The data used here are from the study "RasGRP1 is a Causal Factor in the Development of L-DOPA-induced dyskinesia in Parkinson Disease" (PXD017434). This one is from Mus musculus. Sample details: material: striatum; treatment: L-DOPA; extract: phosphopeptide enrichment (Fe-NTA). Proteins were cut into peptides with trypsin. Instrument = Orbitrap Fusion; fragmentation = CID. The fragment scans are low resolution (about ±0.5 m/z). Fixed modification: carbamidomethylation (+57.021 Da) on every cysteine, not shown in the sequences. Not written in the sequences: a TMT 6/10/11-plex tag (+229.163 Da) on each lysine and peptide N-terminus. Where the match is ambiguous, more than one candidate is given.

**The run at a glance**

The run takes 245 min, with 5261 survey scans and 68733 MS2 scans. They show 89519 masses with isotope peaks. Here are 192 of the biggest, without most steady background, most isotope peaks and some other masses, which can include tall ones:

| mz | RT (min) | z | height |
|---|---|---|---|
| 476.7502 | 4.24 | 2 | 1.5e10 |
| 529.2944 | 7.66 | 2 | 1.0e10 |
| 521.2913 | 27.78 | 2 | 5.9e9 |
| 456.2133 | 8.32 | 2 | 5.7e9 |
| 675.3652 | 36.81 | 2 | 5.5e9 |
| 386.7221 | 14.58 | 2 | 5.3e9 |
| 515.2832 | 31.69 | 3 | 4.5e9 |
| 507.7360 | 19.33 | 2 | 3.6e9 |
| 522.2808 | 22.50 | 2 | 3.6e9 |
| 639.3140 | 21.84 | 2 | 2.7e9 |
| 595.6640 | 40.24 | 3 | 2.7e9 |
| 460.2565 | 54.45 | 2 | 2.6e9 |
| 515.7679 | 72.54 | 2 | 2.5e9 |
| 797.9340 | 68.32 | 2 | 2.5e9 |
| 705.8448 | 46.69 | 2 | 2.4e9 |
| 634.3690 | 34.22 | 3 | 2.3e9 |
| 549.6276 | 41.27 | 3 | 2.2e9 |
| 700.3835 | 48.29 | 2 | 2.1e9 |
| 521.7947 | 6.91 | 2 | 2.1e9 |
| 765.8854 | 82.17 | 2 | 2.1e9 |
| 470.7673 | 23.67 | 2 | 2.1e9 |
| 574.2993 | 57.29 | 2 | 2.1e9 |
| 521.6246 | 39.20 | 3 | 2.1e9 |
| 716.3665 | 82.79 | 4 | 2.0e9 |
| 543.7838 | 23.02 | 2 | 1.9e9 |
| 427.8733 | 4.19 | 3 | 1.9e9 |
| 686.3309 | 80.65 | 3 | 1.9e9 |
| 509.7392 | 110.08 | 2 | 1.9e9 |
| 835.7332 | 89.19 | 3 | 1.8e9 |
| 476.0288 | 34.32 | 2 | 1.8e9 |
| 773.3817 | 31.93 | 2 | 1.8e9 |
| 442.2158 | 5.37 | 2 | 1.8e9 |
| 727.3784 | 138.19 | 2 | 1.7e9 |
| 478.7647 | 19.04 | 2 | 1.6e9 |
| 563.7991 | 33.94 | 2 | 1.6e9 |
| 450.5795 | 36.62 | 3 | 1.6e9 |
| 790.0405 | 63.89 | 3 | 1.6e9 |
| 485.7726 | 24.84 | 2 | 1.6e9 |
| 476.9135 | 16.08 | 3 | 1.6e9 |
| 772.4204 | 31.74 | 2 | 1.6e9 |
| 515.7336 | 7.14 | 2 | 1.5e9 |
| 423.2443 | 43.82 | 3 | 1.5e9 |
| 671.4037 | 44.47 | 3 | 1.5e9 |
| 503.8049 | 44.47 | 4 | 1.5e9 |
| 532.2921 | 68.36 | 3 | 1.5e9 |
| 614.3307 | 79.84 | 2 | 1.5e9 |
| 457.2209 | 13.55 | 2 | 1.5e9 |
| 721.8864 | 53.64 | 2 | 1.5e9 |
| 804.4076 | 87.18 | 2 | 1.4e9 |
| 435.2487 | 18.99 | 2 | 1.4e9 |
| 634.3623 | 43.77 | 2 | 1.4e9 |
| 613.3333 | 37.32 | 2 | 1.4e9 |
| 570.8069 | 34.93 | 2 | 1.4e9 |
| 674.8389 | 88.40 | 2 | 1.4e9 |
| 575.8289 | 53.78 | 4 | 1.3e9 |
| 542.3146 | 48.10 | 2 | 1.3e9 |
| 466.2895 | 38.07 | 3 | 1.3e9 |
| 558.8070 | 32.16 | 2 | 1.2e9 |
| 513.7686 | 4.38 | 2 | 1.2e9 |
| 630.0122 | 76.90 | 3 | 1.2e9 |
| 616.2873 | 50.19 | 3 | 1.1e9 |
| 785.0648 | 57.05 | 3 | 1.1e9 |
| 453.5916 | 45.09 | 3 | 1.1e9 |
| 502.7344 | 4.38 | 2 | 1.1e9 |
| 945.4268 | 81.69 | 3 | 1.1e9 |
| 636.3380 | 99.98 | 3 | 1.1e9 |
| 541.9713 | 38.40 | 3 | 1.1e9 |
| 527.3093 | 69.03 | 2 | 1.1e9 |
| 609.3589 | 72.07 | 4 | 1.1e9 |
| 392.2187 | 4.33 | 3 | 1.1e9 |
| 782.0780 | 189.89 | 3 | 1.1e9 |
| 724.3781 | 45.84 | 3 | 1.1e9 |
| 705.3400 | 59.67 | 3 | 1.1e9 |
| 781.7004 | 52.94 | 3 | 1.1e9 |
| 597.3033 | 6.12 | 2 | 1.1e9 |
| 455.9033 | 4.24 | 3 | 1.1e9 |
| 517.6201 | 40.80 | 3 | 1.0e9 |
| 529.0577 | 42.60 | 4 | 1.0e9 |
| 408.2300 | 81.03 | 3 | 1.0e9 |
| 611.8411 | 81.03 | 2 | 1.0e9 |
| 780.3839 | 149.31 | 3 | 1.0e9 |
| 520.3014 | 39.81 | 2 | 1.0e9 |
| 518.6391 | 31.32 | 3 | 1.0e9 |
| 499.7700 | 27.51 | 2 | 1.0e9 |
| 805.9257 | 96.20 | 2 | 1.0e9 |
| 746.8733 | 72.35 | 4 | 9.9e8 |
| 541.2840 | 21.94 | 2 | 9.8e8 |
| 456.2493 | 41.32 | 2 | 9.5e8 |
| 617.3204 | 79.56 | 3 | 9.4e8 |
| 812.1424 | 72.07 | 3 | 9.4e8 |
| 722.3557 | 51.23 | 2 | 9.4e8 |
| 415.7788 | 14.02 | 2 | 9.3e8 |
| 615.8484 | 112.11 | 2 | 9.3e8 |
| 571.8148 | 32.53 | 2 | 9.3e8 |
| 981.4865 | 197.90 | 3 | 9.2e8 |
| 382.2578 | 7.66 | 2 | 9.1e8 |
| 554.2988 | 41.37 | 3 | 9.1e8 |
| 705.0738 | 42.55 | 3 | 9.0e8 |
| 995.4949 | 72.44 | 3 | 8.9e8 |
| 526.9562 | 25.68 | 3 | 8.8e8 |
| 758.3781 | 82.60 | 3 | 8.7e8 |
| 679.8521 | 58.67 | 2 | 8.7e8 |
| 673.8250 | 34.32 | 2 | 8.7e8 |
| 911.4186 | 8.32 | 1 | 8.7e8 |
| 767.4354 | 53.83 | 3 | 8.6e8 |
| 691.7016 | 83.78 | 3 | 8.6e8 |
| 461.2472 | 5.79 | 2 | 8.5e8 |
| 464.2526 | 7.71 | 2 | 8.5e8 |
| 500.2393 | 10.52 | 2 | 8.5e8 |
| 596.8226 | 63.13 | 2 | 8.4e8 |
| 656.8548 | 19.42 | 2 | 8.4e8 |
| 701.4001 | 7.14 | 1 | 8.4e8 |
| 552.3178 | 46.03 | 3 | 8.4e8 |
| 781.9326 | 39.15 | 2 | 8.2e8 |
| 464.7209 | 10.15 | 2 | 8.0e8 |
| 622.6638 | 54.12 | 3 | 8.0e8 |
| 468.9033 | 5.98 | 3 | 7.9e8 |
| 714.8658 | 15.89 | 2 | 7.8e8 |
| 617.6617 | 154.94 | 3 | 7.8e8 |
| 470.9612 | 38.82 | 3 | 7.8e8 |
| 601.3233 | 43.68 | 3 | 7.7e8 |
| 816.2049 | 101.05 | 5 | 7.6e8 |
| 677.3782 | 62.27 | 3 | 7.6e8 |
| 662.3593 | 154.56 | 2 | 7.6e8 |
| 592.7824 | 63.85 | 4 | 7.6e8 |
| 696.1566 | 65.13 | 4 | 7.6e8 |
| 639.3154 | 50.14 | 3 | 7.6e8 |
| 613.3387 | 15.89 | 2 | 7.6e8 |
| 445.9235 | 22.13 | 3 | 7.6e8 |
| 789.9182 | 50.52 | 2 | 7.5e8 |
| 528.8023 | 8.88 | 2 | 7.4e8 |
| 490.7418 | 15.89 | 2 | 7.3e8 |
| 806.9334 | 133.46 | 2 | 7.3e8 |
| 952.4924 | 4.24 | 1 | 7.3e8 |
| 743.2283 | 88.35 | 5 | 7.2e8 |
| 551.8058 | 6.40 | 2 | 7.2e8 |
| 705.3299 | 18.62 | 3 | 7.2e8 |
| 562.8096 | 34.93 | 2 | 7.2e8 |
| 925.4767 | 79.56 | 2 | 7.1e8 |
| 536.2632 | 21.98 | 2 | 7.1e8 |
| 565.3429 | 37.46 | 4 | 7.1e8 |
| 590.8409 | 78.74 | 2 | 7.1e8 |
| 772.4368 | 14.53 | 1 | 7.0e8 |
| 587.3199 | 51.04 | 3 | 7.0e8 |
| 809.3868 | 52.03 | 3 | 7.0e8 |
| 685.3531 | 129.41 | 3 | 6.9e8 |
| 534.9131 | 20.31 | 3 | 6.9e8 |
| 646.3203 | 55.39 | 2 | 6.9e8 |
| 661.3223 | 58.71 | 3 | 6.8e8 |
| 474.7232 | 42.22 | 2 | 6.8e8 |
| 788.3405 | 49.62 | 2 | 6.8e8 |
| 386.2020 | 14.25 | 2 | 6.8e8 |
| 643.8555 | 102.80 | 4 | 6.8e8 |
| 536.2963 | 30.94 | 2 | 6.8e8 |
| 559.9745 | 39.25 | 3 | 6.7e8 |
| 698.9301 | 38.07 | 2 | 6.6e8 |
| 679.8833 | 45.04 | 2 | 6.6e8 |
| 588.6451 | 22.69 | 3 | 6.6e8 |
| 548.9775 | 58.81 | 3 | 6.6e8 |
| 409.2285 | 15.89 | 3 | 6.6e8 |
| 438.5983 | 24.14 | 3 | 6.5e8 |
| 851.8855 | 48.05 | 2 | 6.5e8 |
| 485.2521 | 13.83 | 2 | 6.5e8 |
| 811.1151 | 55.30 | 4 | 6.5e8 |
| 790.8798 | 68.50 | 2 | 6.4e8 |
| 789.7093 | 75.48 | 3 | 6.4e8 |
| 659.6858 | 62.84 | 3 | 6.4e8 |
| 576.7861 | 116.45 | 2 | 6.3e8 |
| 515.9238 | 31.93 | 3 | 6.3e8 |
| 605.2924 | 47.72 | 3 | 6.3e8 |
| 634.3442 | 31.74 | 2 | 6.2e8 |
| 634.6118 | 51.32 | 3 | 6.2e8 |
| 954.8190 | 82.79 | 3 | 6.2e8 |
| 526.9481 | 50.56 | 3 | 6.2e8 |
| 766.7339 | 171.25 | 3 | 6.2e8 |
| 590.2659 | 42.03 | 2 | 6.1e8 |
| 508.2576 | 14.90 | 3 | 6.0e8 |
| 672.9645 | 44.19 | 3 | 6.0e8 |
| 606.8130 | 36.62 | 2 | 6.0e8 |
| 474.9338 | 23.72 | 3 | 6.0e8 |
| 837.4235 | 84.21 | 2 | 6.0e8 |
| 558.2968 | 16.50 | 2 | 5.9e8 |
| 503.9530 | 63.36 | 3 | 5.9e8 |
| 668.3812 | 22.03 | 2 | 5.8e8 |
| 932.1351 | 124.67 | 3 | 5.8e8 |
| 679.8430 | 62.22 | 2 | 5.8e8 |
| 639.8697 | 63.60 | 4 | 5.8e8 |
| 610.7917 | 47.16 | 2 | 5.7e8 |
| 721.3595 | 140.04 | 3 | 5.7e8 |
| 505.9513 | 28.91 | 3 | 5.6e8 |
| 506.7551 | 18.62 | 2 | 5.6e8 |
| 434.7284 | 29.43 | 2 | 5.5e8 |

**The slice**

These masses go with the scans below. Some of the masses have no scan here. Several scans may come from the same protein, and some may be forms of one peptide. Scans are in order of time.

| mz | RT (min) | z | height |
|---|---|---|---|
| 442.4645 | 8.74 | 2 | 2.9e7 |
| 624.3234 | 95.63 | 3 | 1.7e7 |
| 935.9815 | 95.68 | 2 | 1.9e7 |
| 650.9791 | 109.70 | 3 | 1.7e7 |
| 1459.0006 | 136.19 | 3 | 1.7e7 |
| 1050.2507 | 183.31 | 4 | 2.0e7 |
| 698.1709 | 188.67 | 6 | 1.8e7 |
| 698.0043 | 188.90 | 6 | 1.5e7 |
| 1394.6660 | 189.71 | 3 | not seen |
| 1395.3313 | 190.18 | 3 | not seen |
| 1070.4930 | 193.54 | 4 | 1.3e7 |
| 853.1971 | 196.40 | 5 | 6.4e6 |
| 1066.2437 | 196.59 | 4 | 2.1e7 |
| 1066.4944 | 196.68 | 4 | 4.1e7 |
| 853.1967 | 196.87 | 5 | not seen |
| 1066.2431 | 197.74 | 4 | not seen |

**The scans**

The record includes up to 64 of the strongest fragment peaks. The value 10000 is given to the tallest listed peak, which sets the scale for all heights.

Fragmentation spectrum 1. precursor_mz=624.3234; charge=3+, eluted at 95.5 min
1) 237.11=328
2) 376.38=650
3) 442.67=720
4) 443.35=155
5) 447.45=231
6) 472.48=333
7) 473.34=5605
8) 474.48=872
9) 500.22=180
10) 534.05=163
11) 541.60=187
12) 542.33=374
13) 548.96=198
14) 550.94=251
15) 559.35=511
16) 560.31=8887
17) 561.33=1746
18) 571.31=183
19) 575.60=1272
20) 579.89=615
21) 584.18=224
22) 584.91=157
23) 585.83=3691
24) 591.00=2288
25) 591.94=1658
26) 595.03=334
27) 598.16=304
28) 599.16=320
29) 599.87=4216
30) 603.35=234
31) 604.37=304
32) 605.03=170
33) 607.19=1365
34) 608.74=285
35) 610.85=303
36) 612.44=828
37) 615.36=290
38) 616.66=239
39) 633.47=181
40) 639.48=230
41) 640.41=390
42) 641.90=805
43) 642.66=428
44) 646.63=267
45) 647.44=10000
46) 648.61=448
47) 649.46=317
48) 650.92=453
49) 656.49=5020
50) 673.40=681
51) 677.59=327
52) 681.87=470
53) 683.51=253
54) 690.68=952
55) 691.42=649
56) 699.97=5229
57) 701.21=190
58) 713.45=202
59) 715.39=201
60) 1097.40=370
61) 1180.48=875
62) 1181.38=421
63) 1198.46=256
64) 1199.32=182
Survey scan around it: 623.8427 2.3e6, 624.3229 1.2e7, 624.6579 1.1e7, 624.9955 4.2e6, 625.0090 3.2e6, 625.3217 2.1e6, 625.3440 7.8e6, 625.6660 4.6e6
Best candidate: GSAQES[Phospho]LDTISPK - 0.95 / GS[Phospho]AQESLDTISPK - 0.05
The fragments leave the site open.
Annotation for the leading candidate:
y2 2+	237.11
y1	376.38
b7-H3PO4 2+	442.67
y2	473.34
y2 M+1	474.48
y3-H2O	542.33
b9-H3PO4 2+	550.94
y3	560.31
y3 M+1	561.33
b9-H2O 2+	591.00
b9 2+	599.87
b10-H3PO4 2+	607.19
b10-H2O 2+	647.44
b11-H3PO4 2+	650.92
b10 2+	656.49
y4	673.40
b11-H2O 2+	690.68
b11 2+	699.97
b8	1097.40
b9-H2O	1180.48
b9-H2O M+1	1181.38
b9	1198.46
b9 M+1	1199.32

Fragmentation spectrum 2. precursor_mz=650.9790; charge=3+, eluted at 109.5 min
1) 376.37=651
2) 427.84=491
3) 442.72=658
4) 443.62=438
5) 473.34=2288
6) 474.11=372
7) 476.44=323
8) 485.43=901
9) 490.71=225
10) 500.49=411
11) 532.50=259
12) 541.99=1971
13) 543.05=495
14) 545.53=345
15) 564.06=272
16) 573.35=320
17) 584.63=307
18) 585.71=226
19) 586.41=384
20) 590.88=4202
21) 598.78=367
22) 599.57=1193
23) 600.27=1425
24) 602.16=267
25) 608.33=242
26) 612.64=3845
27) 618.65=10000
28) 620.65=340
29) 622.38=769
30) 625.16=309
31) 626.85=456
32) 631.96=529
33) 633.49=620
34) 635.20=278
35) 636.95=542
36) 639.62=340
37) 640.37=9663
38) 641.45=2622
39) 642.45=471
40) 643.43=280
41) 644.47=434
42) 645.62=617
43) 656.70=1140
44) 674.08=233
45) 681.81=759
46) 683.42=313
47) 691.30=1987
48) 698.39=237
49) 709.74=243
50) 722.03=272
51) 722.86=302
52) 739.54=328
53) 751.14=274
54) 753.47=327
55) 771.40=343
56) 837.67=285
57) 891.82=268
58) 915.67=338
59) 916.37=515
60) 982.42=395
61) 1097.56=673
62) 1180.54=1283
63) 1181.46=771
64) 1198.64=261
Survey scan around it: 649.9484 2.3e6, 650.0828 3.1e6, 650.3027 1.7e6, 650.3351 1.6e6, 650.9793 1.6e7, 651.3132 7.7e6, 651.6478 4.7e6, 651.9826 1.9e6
Against scan 1, this peptide measures about 79.97 Da heavier. Shared peaks include that scan's b8, b9, b9 2+, b10 2+, y1 and y2. Shifted by that mass: that scan's y3 to 640.37, y4 to 753.47.
Best candidate: GSAQES[Phospho]LDTIS[Phospho]PK - 0.90 / GS[Phospho]AQESLDTIS[Phospho]PK - 0.10
The fragments leave the site open.
Annotation for the leading candidate:
y1	376.37
y2	473.34
y6 2+	485.43
y7 2+	541.99
b4	573.35
b9-H2O 2+	590.88
b9 2+	599.57
precursor-H3PO4 3+	618.65
y3-H2O	622.38
y3	640.37
y3 M+1	641.45
b10 2+	656.70
b11-H3PO4 2+	691.30
y4	753.47
b6-H3PO4	771.40
b7	982.42
b8	1097.56
b9-H2O	1180.54
b9-H2O M+1	1181.46
b9	1198.64

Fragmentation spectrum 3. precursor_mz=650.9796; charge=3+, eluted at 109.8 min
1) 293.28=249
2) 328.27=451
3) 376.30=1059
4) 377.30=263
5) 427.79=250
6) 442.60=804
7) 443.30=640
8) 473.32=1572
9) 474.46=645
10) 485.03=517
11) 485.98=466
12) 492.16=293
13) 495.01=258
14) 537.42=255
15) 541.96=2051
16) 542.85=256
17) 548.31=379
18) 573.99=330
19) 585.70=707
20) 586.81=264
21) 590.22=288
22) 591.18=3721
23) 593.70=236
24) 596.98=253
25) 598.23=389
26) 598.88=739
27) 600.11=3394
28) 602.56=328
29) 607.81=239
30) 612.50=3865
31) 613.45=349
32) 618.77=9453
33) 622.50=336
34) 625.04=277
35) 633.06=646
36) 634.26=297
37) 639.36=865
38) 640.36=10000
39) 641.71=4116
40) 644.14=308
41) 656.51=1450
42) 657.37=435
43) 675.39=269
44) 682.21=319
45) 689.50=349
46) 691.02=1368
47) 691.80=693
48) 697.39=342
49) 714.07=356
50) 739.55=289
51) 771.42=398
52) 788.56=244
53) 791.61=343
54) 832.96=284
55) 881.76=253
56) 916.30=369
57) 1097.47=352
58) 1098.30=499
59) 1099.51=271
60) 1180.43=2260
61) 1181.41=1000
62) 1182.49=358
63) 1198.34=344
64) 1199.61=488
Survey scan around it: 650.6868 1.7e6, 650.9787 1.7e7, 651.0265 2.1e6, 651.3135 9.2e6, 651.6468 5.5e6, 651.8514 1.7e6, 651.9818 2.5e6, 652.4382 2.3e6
The same precursor as scan 2 and at about the same time. Recurring here: scan 2's b8, b10 2+, y1, y2, y3 and y7 2+.
Best candidate: GSAQES[Phospho]LDTIS[Phospho]PK - 0.60 / GS[Phospho]AQESLDTIS[Phospho]PK - 0.40
The fragments leave the site open.
Annotation for the leading candidate:
y4-H3PO4 2+	328.27
y1	376.30
b7-H3PO4 2+	442.60
y2	473.32
y2 M+1	474.46
y7 2+	541.96
b9-H2O 2+	591.18
b9 2+	600.11
precursor-H3PO4 3+	618.77
y3	640.36
b10 2+	656.51
b11-H3PO4 2+	691.02
b6-H3PO4	771.42
y12 2+	832.96
b8	1097.47
b9-H2O	1180.43
b9-H2O M+1	1181.41

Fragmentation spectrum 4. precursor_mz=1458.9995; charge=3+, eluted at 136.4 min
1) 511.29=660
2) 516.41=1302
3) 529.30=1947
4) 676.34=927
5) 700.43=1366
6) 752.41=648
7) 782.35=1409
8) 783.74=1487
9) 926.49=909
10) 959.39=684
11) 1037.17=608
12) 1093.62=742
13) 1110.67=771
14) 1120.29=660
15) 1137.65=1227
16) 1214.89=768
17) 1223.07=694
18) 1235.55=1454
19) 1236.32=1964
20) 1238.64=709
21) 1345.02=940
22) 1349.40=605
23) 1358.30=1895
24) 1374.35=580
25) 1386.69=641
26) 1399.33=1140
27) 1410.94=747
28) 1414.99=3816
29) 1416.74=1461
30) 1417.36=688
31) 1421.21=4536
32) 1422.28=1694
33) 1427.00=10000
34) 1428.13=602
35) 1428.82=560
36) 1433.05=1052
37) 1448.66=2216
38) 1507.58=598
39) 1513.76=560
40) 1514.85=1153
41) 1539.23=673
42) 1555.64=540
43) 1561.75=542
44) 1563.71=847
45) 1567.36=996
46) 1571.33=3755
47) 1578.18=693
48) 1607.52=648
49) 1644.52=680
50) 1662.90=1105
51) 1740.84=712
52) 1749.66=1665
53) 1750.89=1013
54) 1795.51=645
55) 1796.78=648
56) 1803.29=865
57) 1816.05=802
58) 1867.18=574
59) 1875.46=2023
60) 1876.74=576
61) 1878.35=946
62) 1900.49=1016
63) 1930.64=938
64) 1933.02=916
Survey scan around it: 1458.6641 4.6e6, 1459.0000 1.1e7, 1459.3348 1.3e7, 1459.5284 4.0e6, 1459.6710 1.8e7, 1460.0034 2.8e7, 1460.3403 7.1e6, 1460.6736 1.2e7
Best candidate: ASQPSPPAQEAGYSTLAQSYTPDHPSELPEEPSS[Phospho]PQER - 0.55 / ASQPSPPAQEAGYSTLAQSYTPDHPSELPEEPS[Phospho]SPQER - 0.20
The fragments leave the site open.
Annotation for the leading candidate:
y4-H2O	511.29
b3	516.41
y4	529.30
b5	700.43
b9	1093.62
y10-H3PO4 or y30 3+	1137.65
y10	1235.55
b13	1513.76
b28-H2O 2+	1561.75
y14-H3PO4	1563.71
y32-H3PO4 2+	1740.84
y35 2+	1930.64

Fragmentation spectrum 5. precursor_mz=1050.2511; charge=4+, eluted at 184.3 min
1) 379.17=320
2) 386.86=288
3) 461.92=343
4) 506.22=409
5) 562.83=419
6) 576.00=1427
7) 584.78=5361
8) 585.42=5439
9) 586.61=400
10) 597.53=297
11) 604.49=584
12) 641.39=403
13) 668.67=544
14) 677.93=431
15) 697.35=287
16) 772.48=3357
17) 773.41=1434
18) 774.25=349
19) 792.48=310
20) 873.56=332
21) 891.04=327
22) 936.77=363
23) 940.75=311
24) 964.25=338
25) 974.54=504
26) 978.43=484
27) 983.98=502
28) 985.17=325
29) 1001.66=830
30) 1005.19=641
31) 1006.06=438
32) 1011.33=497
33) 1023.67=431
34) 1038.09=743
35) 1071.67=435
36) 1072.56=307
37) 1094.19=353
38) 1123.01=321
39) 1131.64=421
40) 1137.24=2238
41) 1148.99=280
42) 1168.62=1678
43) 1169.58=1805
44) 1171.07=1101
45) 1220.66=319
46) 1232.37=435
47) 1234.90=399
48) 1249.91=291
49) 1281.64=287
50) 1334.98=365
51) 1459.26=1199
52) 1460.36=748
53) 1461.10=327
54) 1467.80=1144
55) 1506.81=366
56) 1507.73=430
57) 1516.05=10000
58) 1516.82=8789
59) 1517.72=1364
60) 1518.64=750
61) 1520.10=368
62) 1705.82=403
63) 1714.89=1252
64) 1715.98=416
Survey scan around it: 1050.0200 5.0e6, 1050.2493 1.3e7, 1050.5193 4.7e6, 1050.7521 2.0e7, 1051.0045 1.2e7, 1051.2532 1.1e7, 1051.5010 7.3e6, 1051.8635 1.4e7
Best candidate: GHDLSPLASDILTNTS[Phospho]GSM[Oxidation]DEGDDYLPPTTPAVEK - 0.20 / GHDLSPLASDILTNTSGS[Phospho]M[Oxidation]DEGDDYLPPTTPAVEK - 0.20 / GHDLS[Phospho]PLASDILTNTSGSM[Oxidation]DEGDDYLPPTTPAVEK - 0.15 / GHDLSPLASDILTNT[Phospho]SGSM[Oxidation]DEGDDYLPPTTPAVEK - 0.10
The fragments leave the site open.
Annotation for the leading candidate:
y5 2+	386.86
y9-H2O 2+	576.00
y9 2+	584.78
y3	604.49
y10 2+	641.39
y5	772.48
y5 M+1	773.41
y6	873.56
y7	974.54
y8	1071.67
y8 M+1	1072.56
y9	1168.62
b20 2+	1169.58
y10	1281.64
b25 2+	1459.26
b26 2+	1516.05
y14-NH3	1714.89
y14-NH3 M+1	1715.98

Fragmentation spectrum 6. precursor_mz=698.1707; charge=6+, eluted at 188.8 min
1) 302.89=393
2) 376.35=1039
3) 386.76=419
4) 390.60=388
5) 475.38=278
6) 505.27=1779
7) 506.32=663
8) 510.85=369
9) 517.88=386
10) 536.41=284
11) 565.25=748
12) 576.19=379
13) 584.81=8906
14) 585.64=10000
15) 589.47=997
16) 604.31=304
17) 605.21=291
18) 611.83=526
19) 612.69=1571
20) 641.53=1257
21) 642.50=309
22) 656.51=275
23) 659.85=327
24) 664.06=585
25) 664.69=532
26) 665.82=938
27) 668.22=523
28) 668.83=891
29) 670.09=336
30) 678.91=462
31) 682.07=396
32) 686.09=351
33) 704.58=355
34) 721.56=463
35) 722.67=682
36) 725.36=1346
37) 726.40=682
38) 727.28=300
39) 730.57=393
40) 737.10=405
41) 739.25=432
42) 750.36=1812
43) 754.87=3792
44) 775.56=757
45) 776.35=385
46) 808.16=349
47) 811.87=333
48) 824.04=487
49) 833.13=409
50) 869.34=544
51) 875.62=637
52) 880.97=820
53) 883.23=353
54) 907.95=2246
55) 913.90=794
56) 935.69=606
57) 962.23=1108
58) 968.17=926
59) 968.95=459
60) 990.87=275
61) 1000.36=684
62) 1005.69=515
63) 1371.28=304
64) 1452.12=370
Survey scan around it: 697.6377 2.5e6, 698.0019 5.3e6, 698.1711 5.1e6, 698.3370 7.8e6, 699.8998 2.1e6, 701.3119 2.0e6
Best candidate: GHDLSPLASDILTNTSGS[Phospho]MDEGDDYLPPTTPAVEK picked at isotope +2 - 0.30 / GHDLSPLASDILTNTS[Phospho]GSMDEGDDYLPPTTPAVEK picked at isotope +2 - 0.25 / GHDLSPLASDILTNTSGSMDEGDDY[Phospho]LPPTTPAVEK picked at isotope +2 - 0.15 / GHDLSPLASDILTNT[Phospho]SGSMDEGDDYLPPTTPAVEK picked at isotope +2 - 0.10
The fragments leave the site open.
Annotation for the leading candidate:
y3 2+	302.89
y1	376.35
y5 2+	386.76
b7 2+	475.38
y2	505.27
y2 M+1	506.32
b8 2+	510.85
y8 2+	536.41
y9 2+	584.81
y3	604.31
b10 2+	611.83
y10 2+	641.53
b11 2+	668.83
b12 2+	725.36
b5	739.25
b13 2+	775.56

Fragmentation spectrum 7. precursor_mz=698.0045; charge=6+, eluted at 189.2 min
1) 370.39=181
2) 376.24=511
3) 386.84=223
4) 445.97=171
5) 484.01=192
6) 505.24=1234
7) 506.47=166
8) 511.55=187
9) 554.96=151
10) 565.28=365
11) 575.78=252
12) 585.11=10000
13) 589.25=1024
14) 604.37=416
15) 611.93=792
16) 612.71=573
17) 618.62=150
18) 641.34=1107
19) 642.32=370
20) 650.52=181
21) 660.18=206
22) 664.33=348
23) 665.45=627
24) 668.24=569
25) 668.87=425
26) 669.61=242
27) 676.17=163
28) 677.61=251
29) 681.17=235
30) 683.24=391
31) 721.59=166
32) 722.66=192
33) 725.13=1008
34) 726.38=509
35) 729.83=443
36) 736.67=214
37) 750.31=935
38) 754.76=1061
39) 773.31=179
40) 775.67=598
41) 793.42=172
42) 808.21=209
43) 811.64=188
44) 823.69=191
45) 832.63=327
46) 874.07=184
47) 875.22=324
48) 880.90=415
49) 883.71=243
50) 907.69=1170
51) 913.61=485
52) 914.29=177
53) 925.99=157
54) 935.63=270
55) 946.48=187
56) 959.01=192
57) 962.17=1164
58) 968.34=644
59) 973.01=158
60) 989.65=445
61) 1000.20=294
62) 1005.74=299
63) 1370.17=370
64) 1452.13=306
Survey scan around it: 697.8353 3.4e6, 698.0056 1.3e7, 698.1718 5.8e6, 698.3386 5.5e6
Best candidate: GHDLSPLASDILTNT[Phospho]SGSMDEGDDYLPPTTPAVEK picked at isotope +1 - 0.20 / GHDLSPLASDILTNTSGS[Phospho]MDEGDDYLPPTTPAVEK picked at isotope +1 - 0.20 / GHDLSPLASDILTNTS[Phospho]GSMDEGDDYLPPTTPAVEK picked at isotope +1 - 0.20 / GHDLSPLASDILTNTSGSMDEGDDYLPPTT[Phospho]PAVEK picked at isotope +1 - 0.10
The fragments leave the site open.
Annotation for the leading candidate:
y1	376.24
y5 2+	386.84
y2	505.24
y9 2+	585.11
y3	604.37
b10 2+	611.93
y10 2+	641.34
b12 2+	725.13
b14 2+	832.63
b18-H3PO4 2+	989.65

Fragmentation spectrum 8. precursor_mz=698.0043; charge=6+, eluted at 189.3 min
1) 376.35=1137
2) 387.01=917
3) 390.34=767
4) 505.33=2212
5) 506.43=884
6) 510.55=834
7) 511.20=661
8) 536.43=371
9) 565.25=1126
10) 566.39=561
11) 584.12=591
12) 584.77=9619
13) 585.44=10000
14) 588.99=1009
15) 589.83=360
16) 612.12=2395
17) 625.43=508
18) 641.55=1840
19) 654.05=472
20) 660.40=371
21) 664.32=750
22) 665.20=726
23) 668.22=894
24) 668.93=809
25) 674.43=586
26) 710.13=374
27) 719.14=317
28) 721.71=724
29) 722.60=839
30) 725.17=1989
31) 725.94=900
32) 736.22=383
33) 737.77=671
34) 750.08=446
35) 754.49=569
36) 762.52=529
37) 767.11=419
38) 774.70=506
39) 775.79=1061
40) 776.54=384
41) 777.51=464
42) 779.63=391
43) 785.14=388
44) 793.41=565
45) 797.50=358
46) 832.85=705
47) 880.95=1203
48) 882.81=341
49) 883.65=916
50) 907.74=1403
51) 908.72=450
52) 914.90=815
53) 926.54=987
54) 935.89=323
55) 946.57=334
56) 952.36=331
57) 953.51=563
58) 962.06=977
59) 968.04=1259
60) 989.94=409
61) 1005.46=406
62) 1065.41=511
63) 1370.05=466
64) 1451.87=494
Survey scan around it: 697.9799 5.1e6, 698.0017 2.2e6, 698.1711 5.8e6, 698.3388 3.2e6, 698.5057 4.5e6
Best candidate: GHDLSPLASDILTNTSGS[Phospho]MDEGDDYLPPTTPAVEK picked at isotope +1 - 0.30 / GHDLSPLASDILTNTSGSMDEGDDY[Phospho]LPPTTPAVEK picked at isotope +1 - 0.30 / GHDLSPLASDILTNTS[Phospho]GSMDEGDDYLPPTTPAVEK picked at isotope +1 - 0.10 / GHDLSPLASDILTNTSGSMDEGDDYLPPTT[Phospho]PAVEK picked at isotope +1 - 0.05
The fragments leave the site open.
Annotation for the leading candidate:
y1	376.35
y5 2+	387.01
y2	505.33
y2 M+1	506.43
y8 2+	536.43
y9 2+	584.77
b10 2+	612.12
y10 2+	641.55
b11 2+	668.22
b12 2+	725.17
y5-H2O	754.49
b13 2+	775.79
b16 2+	926.54

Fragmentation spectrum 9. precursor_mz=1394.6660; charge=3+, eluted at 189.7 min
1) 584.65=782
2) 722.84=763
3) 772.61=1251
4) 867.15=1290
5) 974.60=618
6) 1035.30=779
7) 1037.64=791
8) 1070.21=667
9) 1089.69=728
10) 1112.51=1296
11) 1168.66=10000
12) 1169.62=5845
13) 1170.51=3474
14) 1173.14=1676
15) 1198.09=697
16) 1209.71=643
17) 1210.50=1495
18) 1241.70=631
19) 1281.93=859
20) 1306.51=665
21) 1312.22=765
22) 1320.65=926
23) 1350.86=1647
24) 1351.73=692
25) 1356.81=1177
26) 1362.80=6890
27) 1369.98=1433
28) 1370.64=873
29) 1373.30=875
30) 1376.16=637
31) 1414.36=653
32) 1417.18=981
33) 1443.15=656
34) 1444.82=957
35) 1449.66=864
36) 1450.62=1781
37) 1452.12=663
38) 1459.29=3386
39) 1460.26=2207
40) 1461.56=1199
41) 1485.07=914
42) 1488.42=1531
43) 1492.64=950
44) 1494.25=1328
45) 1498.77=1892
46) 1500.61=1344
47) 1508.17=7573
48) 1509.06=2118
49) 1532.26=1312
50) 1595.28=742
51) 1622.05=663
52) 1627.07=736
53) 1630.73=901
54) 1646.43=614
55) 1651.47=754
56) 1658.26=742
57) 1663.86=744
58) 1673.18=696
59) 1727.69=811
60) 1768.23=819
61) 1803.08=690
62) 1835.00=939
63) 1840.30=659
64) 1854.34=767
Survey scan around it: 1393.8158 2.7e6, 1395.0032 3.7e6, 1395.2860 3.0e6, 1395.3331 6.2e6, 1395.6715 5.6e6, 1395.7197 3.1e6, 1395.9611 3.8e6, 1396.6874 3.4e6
Best candidate: GHDLS[Phospho]PLASDILTNTSGSMDEGDDYLPPTTPAVEK - 0.40 / GHDLSPLASDILTNTS[Phospho]GSMDEGDDYLPPTTPAVEK - 0.15 / GHDLSPLASDILTNTSGS[Phospho]MDEGDDYLPPTTPAVEK - 0.15 / GHDLSPLAS[Phospho]DILTNTSGSMDEGDDYLPPTTPAVEK - 0.05
The fragments leave the site open.
Annotation for the leading candidate:
y11 2+	722.84
y5	772.61
y7	974.60
b9-H3PO4	1089.69
b20-H3PO4 2+	1112.51
y9	1168.66
y10	1281.93
b23 2+	1312.22
b24-H3PO4 2+	1320.65
b24 2+	1369.98
y11	1444.82
b29-H2O 2+	1646.43

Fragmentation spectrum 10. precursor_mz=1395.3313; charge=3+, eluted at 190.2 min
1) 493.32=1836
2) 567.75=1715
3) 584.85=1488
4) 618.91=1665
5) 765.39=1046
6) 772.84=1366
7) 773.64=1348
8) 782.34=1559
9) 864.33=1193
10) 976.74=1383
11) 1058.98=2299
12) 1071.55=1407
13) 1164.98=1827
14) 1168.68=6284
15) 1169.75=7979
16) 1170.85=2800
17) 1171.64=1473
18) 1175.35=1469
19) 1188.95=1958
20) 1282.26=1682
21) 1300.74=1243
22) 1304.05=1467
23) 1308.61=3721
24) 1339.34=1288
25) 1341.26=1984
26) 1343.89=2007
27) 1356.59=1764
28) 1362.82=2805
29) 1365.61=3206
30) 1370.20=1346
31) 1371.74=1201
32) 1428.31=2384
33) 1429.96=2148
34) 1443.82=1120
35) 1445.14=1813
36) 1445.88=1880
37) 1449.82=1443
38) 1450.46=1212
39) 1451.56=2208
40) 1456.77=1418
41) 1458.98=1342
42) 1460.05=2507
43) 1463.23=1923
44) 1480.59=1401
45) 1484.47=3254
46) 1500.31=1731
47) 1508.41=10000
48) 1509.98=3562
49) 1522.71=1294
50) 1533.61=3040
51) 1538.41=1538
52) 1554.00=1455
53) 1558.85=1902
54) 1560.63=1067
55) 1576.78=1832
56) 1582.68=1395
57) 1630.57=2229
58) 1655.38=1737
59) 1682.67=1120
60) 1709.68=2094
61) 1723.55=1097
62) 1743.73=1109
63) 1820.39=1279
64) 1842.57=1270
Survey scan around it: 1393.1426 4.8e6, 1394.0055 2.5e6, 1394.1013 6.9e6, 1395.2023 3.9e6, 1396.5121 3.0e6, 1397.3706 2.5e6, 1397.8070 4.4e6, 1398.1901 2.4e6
Best candidate: GHDLSPLASDILT[Phospho]N[Deamidated]TSGSMDEGDDYLPPTTPAVEK picked at isotope +1 - 0.40 / GHDLS[Phospho]PLASDILTNTSGSMDEGDDYLPPTTPAVEK picked at isotope +2 - 0.25
Annotation for the leading candidate:
y9 2+	584.85
y8	1071.55
y9	1168.68
y20 2+	1169.75
b24 2+	1370.20
b25 2+	1451.56
b26 2+	1508.41
y27-H3PO4 2+	1533.61
y27 2+	1582.68

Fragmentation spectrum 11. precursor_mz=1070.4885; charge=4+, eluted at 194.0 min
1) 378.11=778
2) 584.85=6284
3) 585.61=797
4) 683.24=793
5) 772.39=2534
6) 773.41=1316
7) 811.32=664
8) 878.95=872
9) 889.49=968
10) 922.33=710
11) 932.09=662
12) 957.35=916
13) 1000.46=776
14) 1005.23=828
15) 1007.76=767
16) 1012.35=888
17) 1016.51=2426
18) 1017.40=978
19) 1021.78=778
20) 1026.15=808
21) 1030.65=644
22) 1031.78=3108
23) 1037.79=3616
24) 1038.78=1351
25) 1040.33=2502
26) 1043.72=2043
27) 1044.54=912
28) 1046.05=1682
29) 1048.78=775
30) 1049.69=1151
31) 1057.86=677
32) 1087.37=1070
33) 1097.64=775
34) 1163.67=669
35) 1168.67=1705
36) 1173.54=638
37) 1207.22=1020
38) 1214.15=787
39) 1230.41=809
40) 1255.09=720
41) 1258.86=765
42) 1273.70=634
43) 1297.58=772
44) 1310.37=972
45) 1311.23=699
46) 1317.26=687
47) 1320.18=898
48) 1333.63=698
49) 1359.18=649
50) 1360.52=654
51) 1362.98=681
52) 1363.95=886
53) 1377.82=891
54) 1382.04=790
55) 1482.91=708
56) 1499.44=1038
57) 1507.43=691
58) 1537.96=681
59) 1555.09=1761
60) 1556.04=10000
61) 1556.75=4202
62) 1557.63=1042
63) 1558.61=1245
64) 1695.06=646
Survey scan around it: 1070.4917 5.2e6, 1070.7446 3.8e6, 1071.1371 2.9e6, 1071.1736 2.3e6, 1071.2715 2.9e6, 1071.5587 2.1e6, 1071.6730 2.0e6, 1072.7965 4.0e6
Best candidate: unknown

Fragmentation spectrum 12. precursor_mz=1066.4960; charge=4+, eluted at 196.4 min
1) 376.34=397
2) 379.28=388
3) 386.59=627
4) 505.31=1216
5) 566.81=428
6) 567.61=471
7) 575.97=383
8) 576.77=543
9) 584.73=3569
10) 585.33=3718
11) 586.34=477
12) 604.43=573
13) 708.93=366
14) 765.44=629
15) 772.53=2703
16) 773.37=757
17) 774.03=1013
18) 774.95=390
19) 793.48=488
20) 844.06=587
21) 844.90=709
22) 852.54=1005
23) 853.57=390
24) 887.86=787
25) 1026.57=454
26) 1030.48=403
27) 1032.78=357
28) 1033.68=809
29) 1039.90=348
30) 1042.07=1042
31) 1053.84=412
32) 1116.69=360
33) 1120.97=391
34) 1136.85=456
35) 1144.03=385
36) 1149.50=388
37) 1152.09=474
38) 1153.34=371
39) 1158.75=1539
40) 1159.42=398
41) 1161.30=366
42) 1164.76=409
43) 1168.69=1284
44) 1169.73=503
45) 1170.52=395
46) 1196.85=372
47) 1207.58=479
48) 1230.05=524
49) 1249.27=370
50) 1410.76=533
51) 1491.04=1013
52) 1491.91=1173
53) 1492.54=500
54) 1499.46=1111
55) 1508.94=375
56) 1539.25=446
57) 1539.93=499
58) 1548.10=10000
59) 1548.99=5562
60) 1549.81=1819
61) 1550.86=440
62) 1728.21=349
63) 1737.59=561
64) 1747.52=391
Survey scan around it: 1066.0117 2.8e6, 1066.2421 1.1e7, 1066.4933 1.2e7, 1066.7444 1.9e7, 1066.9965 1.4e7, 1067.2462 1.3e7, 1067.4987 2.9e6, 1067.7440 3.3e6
Best candidate: GHDLS[Phospho]PLAS[Phospho]DILTNTSGSMDEGDDYLPPTTPAVEK picked at isotope +1 - 0.10 / GHDLS[Phospho]PLASDILTNTS[Phospho]GSMDEGDDYLPPTTPAVEK picked at isotope +1 - 0.10 / GHDLSPLASDILTNTS[Phospho]GS[Phospho]MDEGDDYLPPTTPAVEK picked at isotope +1 - 0.10 / GHDLS[Phospho]PLASDILT[Phospho]NTSGSMDEGDDYLPPTTPAVEK picked at isotope +1 - 0.10
The fragments leave the site open.
Annotation for the leading candidate:
y1	376.34
y2	505.31
y9 2+	584.73
y3	604.43
y5	772.53
y5 M+1	773.37
precursor-H3PO4 4+	1042.07
b19 2+	1144.03
y9	1168.69
b25 2+	1491.04
b26 2+	1548.10

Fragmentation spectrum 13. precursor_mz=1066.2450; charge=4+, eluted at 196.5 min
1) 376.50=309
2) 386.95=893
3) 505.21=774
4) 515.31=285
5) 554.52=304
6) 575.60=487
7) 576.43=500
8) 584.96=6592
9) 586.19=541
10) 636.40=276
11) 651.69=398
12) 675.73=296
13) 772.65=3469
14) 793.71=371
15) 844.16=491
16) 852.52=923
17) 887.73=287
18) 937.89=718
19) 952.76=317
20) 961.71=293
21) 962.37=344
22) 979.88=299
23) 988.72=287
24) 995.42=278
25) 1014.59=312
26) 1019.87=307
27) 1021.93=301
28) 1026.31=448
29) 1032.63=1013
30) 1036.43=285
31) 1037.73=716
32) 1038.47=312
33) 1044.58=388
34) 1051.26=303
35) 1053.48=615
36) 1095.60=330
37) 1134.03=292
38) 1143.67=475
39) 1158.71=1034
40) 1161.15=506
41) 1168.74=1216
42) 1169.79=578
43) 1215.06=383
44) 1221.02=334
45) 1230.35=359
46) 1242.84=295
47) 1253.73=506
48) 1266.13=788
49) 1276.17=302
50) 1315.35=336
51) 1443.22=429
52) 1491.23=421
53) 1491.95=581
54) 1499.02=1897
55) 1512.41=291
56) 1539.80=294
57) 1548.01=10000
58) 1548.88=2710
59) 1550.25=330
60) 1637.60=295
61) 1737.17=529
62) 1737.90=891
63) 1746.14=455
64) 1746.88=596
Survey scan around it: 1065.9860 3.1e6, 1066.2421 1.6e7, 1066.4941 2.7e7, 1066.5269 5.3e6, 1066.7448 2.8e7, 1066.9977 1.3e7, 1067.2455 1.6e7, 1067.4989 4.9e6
Best candidate: GHDLS[Phospho]PLASDILTNTS[Phospho]GSMDEGDDYLPPTTPAVEK - 0.25 / GHDLS[Phospho]PLASDILTNTSGS[Phospho]MDEGDDYLPPTTPAVEK - 0.20 / GHDLS[Phospho]PLASDILT[Phospho]NTSGSMDEGDDYLPPTTPAVEK - 0.10 / GHDLS[Phospho]PLASDILTNT[Phospho]SGSMDEGDDYLPPTTPAVEK - 0.10
The fragments leave the site open.
Annotation for the leading candidate:
y1	376.50
y5 2+	386.95
b7 2+	515.31
y9 2+	584.96
y5	772.65
y16 2+	988.72
y9	1168.74
y9 M+1	1169.79
b21 2+	1266.13
b25 2+	1491.23
b26-H3PO4 2+	1499.02
b26 2+	1548.01
b15-H3PO4	1746.88

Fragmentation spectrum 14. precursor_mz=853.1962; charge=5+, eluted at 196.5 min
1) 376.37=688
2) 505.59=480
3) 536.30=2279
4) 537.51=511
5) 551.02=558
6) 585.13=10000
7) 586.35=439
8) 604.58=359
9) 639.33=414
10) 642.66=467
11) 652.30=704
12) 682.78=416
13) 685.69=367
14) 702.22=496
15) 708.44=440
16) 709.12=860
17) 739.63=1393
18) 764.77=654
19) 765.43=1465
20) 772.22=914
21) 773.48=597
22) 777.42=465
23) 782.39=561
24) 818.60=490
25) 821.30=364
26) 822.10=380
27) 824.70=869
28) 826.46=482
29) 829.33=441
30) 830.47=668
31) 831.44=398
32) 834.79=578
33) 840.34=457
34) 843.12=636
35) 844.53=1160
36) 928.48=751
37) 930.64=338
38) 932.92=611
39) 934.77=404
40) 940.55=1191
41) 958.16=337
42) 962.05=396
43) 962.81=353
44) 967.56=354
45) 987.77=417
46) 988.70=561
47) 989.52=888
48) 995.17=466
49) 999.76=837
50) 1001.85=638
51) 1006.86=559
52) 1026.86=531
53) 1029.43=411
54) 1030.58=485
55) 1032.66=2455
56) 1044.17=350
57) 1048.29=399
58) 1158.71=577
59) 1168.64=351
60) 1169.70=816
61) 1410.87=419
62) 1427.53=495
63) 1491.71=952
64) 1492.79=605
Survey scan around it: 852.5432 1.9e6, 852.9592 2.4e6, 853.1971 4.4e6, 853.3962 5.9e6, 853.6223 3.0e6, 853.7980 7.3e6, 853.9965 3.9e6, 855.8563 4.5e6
Best candidate: GHDLSPLAS[Phospho]DILT[Phospho]NTSGSMDEGDDYLPPTTPAVEK - 0.10 / GHDLSPLAS[Phospho]DILTNTS[Phospho]GSMDEGDDYLPPTTPAVEK - 0.10 / GHDLSPLAS[Phospho]DILTNT[Phospho]SGSMDEGDDYLPPTTPAVEK - 0.10 / GHDLSPLAS[Phospho]DILTNTSGS[Phospho]MDEGDDYLPPTTPAVEK - 0.10
The fragments leave the site open.
Annotation for the leading candidate:
y1	376.37
y8 2+	536.30
y9 2+	585.13
y3	604.58
b4	652.30
b5	739.63
y5	772.22
b18-H3PO4 2+	1029.43
y9	1168.64
y20 2+	1169.70

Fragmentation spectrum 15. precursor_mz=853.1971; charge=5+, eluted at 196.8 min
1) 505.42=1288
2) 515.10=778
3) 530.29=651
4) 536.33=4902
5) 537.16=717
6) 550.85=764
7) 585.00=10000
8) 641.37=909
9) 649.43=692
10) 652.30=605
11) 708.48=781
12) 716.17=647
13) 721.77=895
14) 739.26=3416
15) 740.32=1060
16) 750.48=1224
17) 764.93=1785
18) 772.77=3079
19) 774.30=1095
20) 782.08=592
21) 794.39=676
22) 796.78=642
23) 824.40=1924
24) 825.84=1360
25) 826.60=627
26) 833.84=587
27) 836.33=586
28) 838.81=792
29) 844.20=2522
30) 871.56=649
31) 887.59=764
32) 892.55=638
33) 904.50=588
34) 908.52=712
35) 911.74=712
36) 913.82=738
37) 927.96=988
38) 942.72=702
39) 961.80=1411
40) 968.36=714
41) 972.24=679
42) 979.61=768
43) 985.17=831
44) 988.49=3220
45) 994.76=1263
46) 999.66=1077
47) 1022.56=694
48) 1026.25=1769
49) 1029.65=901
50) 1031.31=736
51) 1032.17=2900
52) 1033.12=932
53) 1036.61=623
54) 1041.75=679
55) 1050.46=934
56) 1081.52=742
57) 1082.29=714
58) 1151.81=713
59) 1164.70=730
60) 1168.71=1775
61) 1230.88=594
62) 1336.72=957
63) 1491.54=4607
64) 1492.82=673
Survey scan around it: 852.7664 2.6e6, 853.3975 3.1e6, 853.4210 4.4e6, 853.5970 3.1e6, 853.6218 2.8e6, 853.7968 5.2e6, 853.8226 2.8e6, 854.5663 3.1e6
Best candidate: GHDLS[Phospho]PLASDILTNTSGS[Phospho]MDEGDDYLPPTTPAVEK - 0.10 / GHDLSPLAS[Phospho]DILTNTSGS[Phospho]MDEGDDYLPPTTPAVEK - 0.10 / GHDLS[Phospho]PLASDILTNTS[Phospho]GSMDEGDDYLPPTTPAVEK - 0.10 / GHDLSPLAS[Phospho]DILTNTS[Phospho]GSMDEGDDYLPPTTPAVEK - 0.10
The fragments leave the site open.
Annotation for the leading candidate:
y2	505.42
y8 2+	536.33
b8 2+	550.85
y9 2+	585.00
y10 2+	641.37
b11 2+	708.48
b12-H3PO4 2+	716.17
b12 2+	764.93
y5	772.77
y16 2+	988.49
b7 or b18-H3PO4 2+	1029.65
y9-NH3	1151.81
y9	1168.71
b25 2+	1491.54

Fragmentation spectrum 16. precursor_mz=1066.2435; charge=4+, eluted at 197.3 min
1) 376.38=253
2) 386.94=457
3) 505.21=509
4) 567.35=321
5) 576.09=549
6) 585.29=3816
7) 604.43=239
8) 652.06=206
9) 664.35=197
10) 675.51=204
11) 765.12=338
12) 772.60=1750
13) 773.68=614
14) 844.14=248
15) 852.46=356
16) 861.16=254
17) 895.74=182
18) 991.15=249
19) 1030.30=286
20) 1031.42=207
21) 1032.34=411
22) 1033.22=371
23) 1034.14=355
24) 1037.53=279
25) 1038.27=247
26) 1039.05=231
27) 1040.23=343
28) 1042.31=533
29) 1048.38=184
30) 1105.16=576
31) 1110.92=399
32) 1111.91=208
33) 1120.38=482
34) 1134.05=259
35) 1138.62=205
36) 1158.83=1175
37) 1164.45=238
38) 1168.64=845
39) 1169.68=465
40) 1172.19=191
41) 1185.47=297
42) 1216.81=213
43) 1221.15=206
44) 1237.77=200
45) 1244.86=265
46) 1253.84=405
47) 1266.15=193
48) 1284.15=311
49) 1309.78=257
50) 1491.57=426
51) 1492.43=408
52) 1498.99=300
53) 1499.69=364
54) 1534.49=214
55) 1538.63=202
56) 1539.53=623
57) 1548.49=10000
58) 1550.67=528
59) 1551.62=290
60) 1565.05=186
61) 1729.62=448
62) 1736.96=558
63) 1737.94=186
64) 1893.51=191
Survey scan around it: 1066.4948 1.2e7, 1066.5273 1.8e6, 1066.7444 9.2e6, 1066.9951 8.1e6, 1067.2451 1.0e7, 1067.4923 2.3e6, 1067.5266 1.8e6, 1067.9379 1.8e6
Best candidate: GHDLS[Phospho]PLASDILTNTSGS[Phospho]MDEGDDYLPPTTPAVEK - 0.15 / GHDLS[Phospho]PLASDILTNTS[Phospho]GSMDEGDDYLPPTTPAVEK - 0.15 / GHDLS[Phospho]PLASDILT[Phospho]NTSGSMDEGDDYLPPTTPAVEK - 0.10 / GHDLS[Phospho]PLASDILTNT[Phospho]SGSMDEGDDYLPPTTPAVEK - 0.10
The fragments leave the site open.
Annotation for the leading candidate:
y1	376.38
y5 2+	386.94
y2	505.21
y9 2+ or b9-H2O 2+	585.29
y3	604.43
y4	675.51
y5	772.60
y5 M+1	773.68
y9	1168.64
y9 M+1	1169.68
b26-H3PO4 2+	1498.99

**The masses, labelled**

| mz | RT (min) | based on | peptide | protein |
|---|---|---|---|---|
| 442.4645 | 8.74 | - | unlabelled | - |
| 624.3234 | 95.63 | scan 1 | GSAQES[Phospho]LDTISPK (site uncertain) | Map2 |
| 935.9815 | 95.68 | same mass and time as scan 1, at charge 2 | GSAQES[Phospho]LDTISPK (site uncertain) | Map2 |
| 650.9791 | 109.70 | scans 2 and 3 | GSAQES[Phospho]LDTIS[Phospho]PK (site uncertain) | Map2 |
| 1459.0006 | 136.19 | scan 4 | ASQPSPPAQEAGYSTLAQSYTPDHPSELPEEPSS[Phospho]PQER (uncertain) | Map2, if the peptide is right |
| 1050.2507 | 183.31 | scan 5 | GHDLSPLASDILTNTS[Phospho]GSM[Oxidation]DEGDDYLPPTTPAVEK (only a guess) | Map2, if the peptide is right |
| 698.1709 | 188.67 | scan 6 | GHDLSPLASDILTNTSGS[Phospho]MDEGDDYLPPTTPAVEK picked at isotope +2 (only a guess) | Map2, if the peptide is right |
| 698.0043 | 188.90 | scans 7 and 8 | GHDLSPLASDILTNTSGS[Phospho]MDEGDDYLPPTTPAVEK picked at isotope +1 (only a guess) | Map2, if the peptide is right |
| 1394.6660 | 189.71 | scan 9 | GHDLS[Phospho]PLASDILTNTSGSMDEGDDYLPPTTPAVEK (only a guess) | Map2, if the peptide is right |
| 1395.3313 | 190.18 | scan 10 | GHDLSPLASDILT[Phospho]N[Deamidated]TSGSMDEGDDYLPPTTPAVEK picked at isotope +1 (only a guess) | Map2, if the peptide is right |
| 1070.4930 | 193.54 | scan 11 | unlabelled | - |
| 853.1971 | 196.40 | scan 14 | GHDLSPLAS[Phospho]DILT[Phospho]NTSGSMDEGDDYLPPTTPAVEK (only a guess) | Map2, if the peptide is right |
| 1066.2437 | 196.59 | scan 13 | GHDLS[Phospho]PLASDILTNTS[Phospho]GSMDEGDDYLPPTTPAVEK (only a guess) | Map2, if the peptide is right |
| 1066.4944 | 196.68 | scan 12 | GHDLS[Phospho]PLAS[Phospho]DILTNTSGSMDEGDDYLPPTTPAVEK picked at isotope +1 (only a guess) | Map2, if the peptide is right |
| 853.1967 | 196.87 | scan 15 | GHDLS[Phospho]PLASDILTNTSGS[Phospho]MDEGDDYLPPTTPAVEK (only a guess) | Map2, if the peptide is right |
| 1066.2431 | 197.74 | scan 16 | GHDLS[Phospho]PLASDILTNTSGS[Phospho]MDEGDDYLPPTTPAVEK (only a guess) | Map2, if the peptide is right |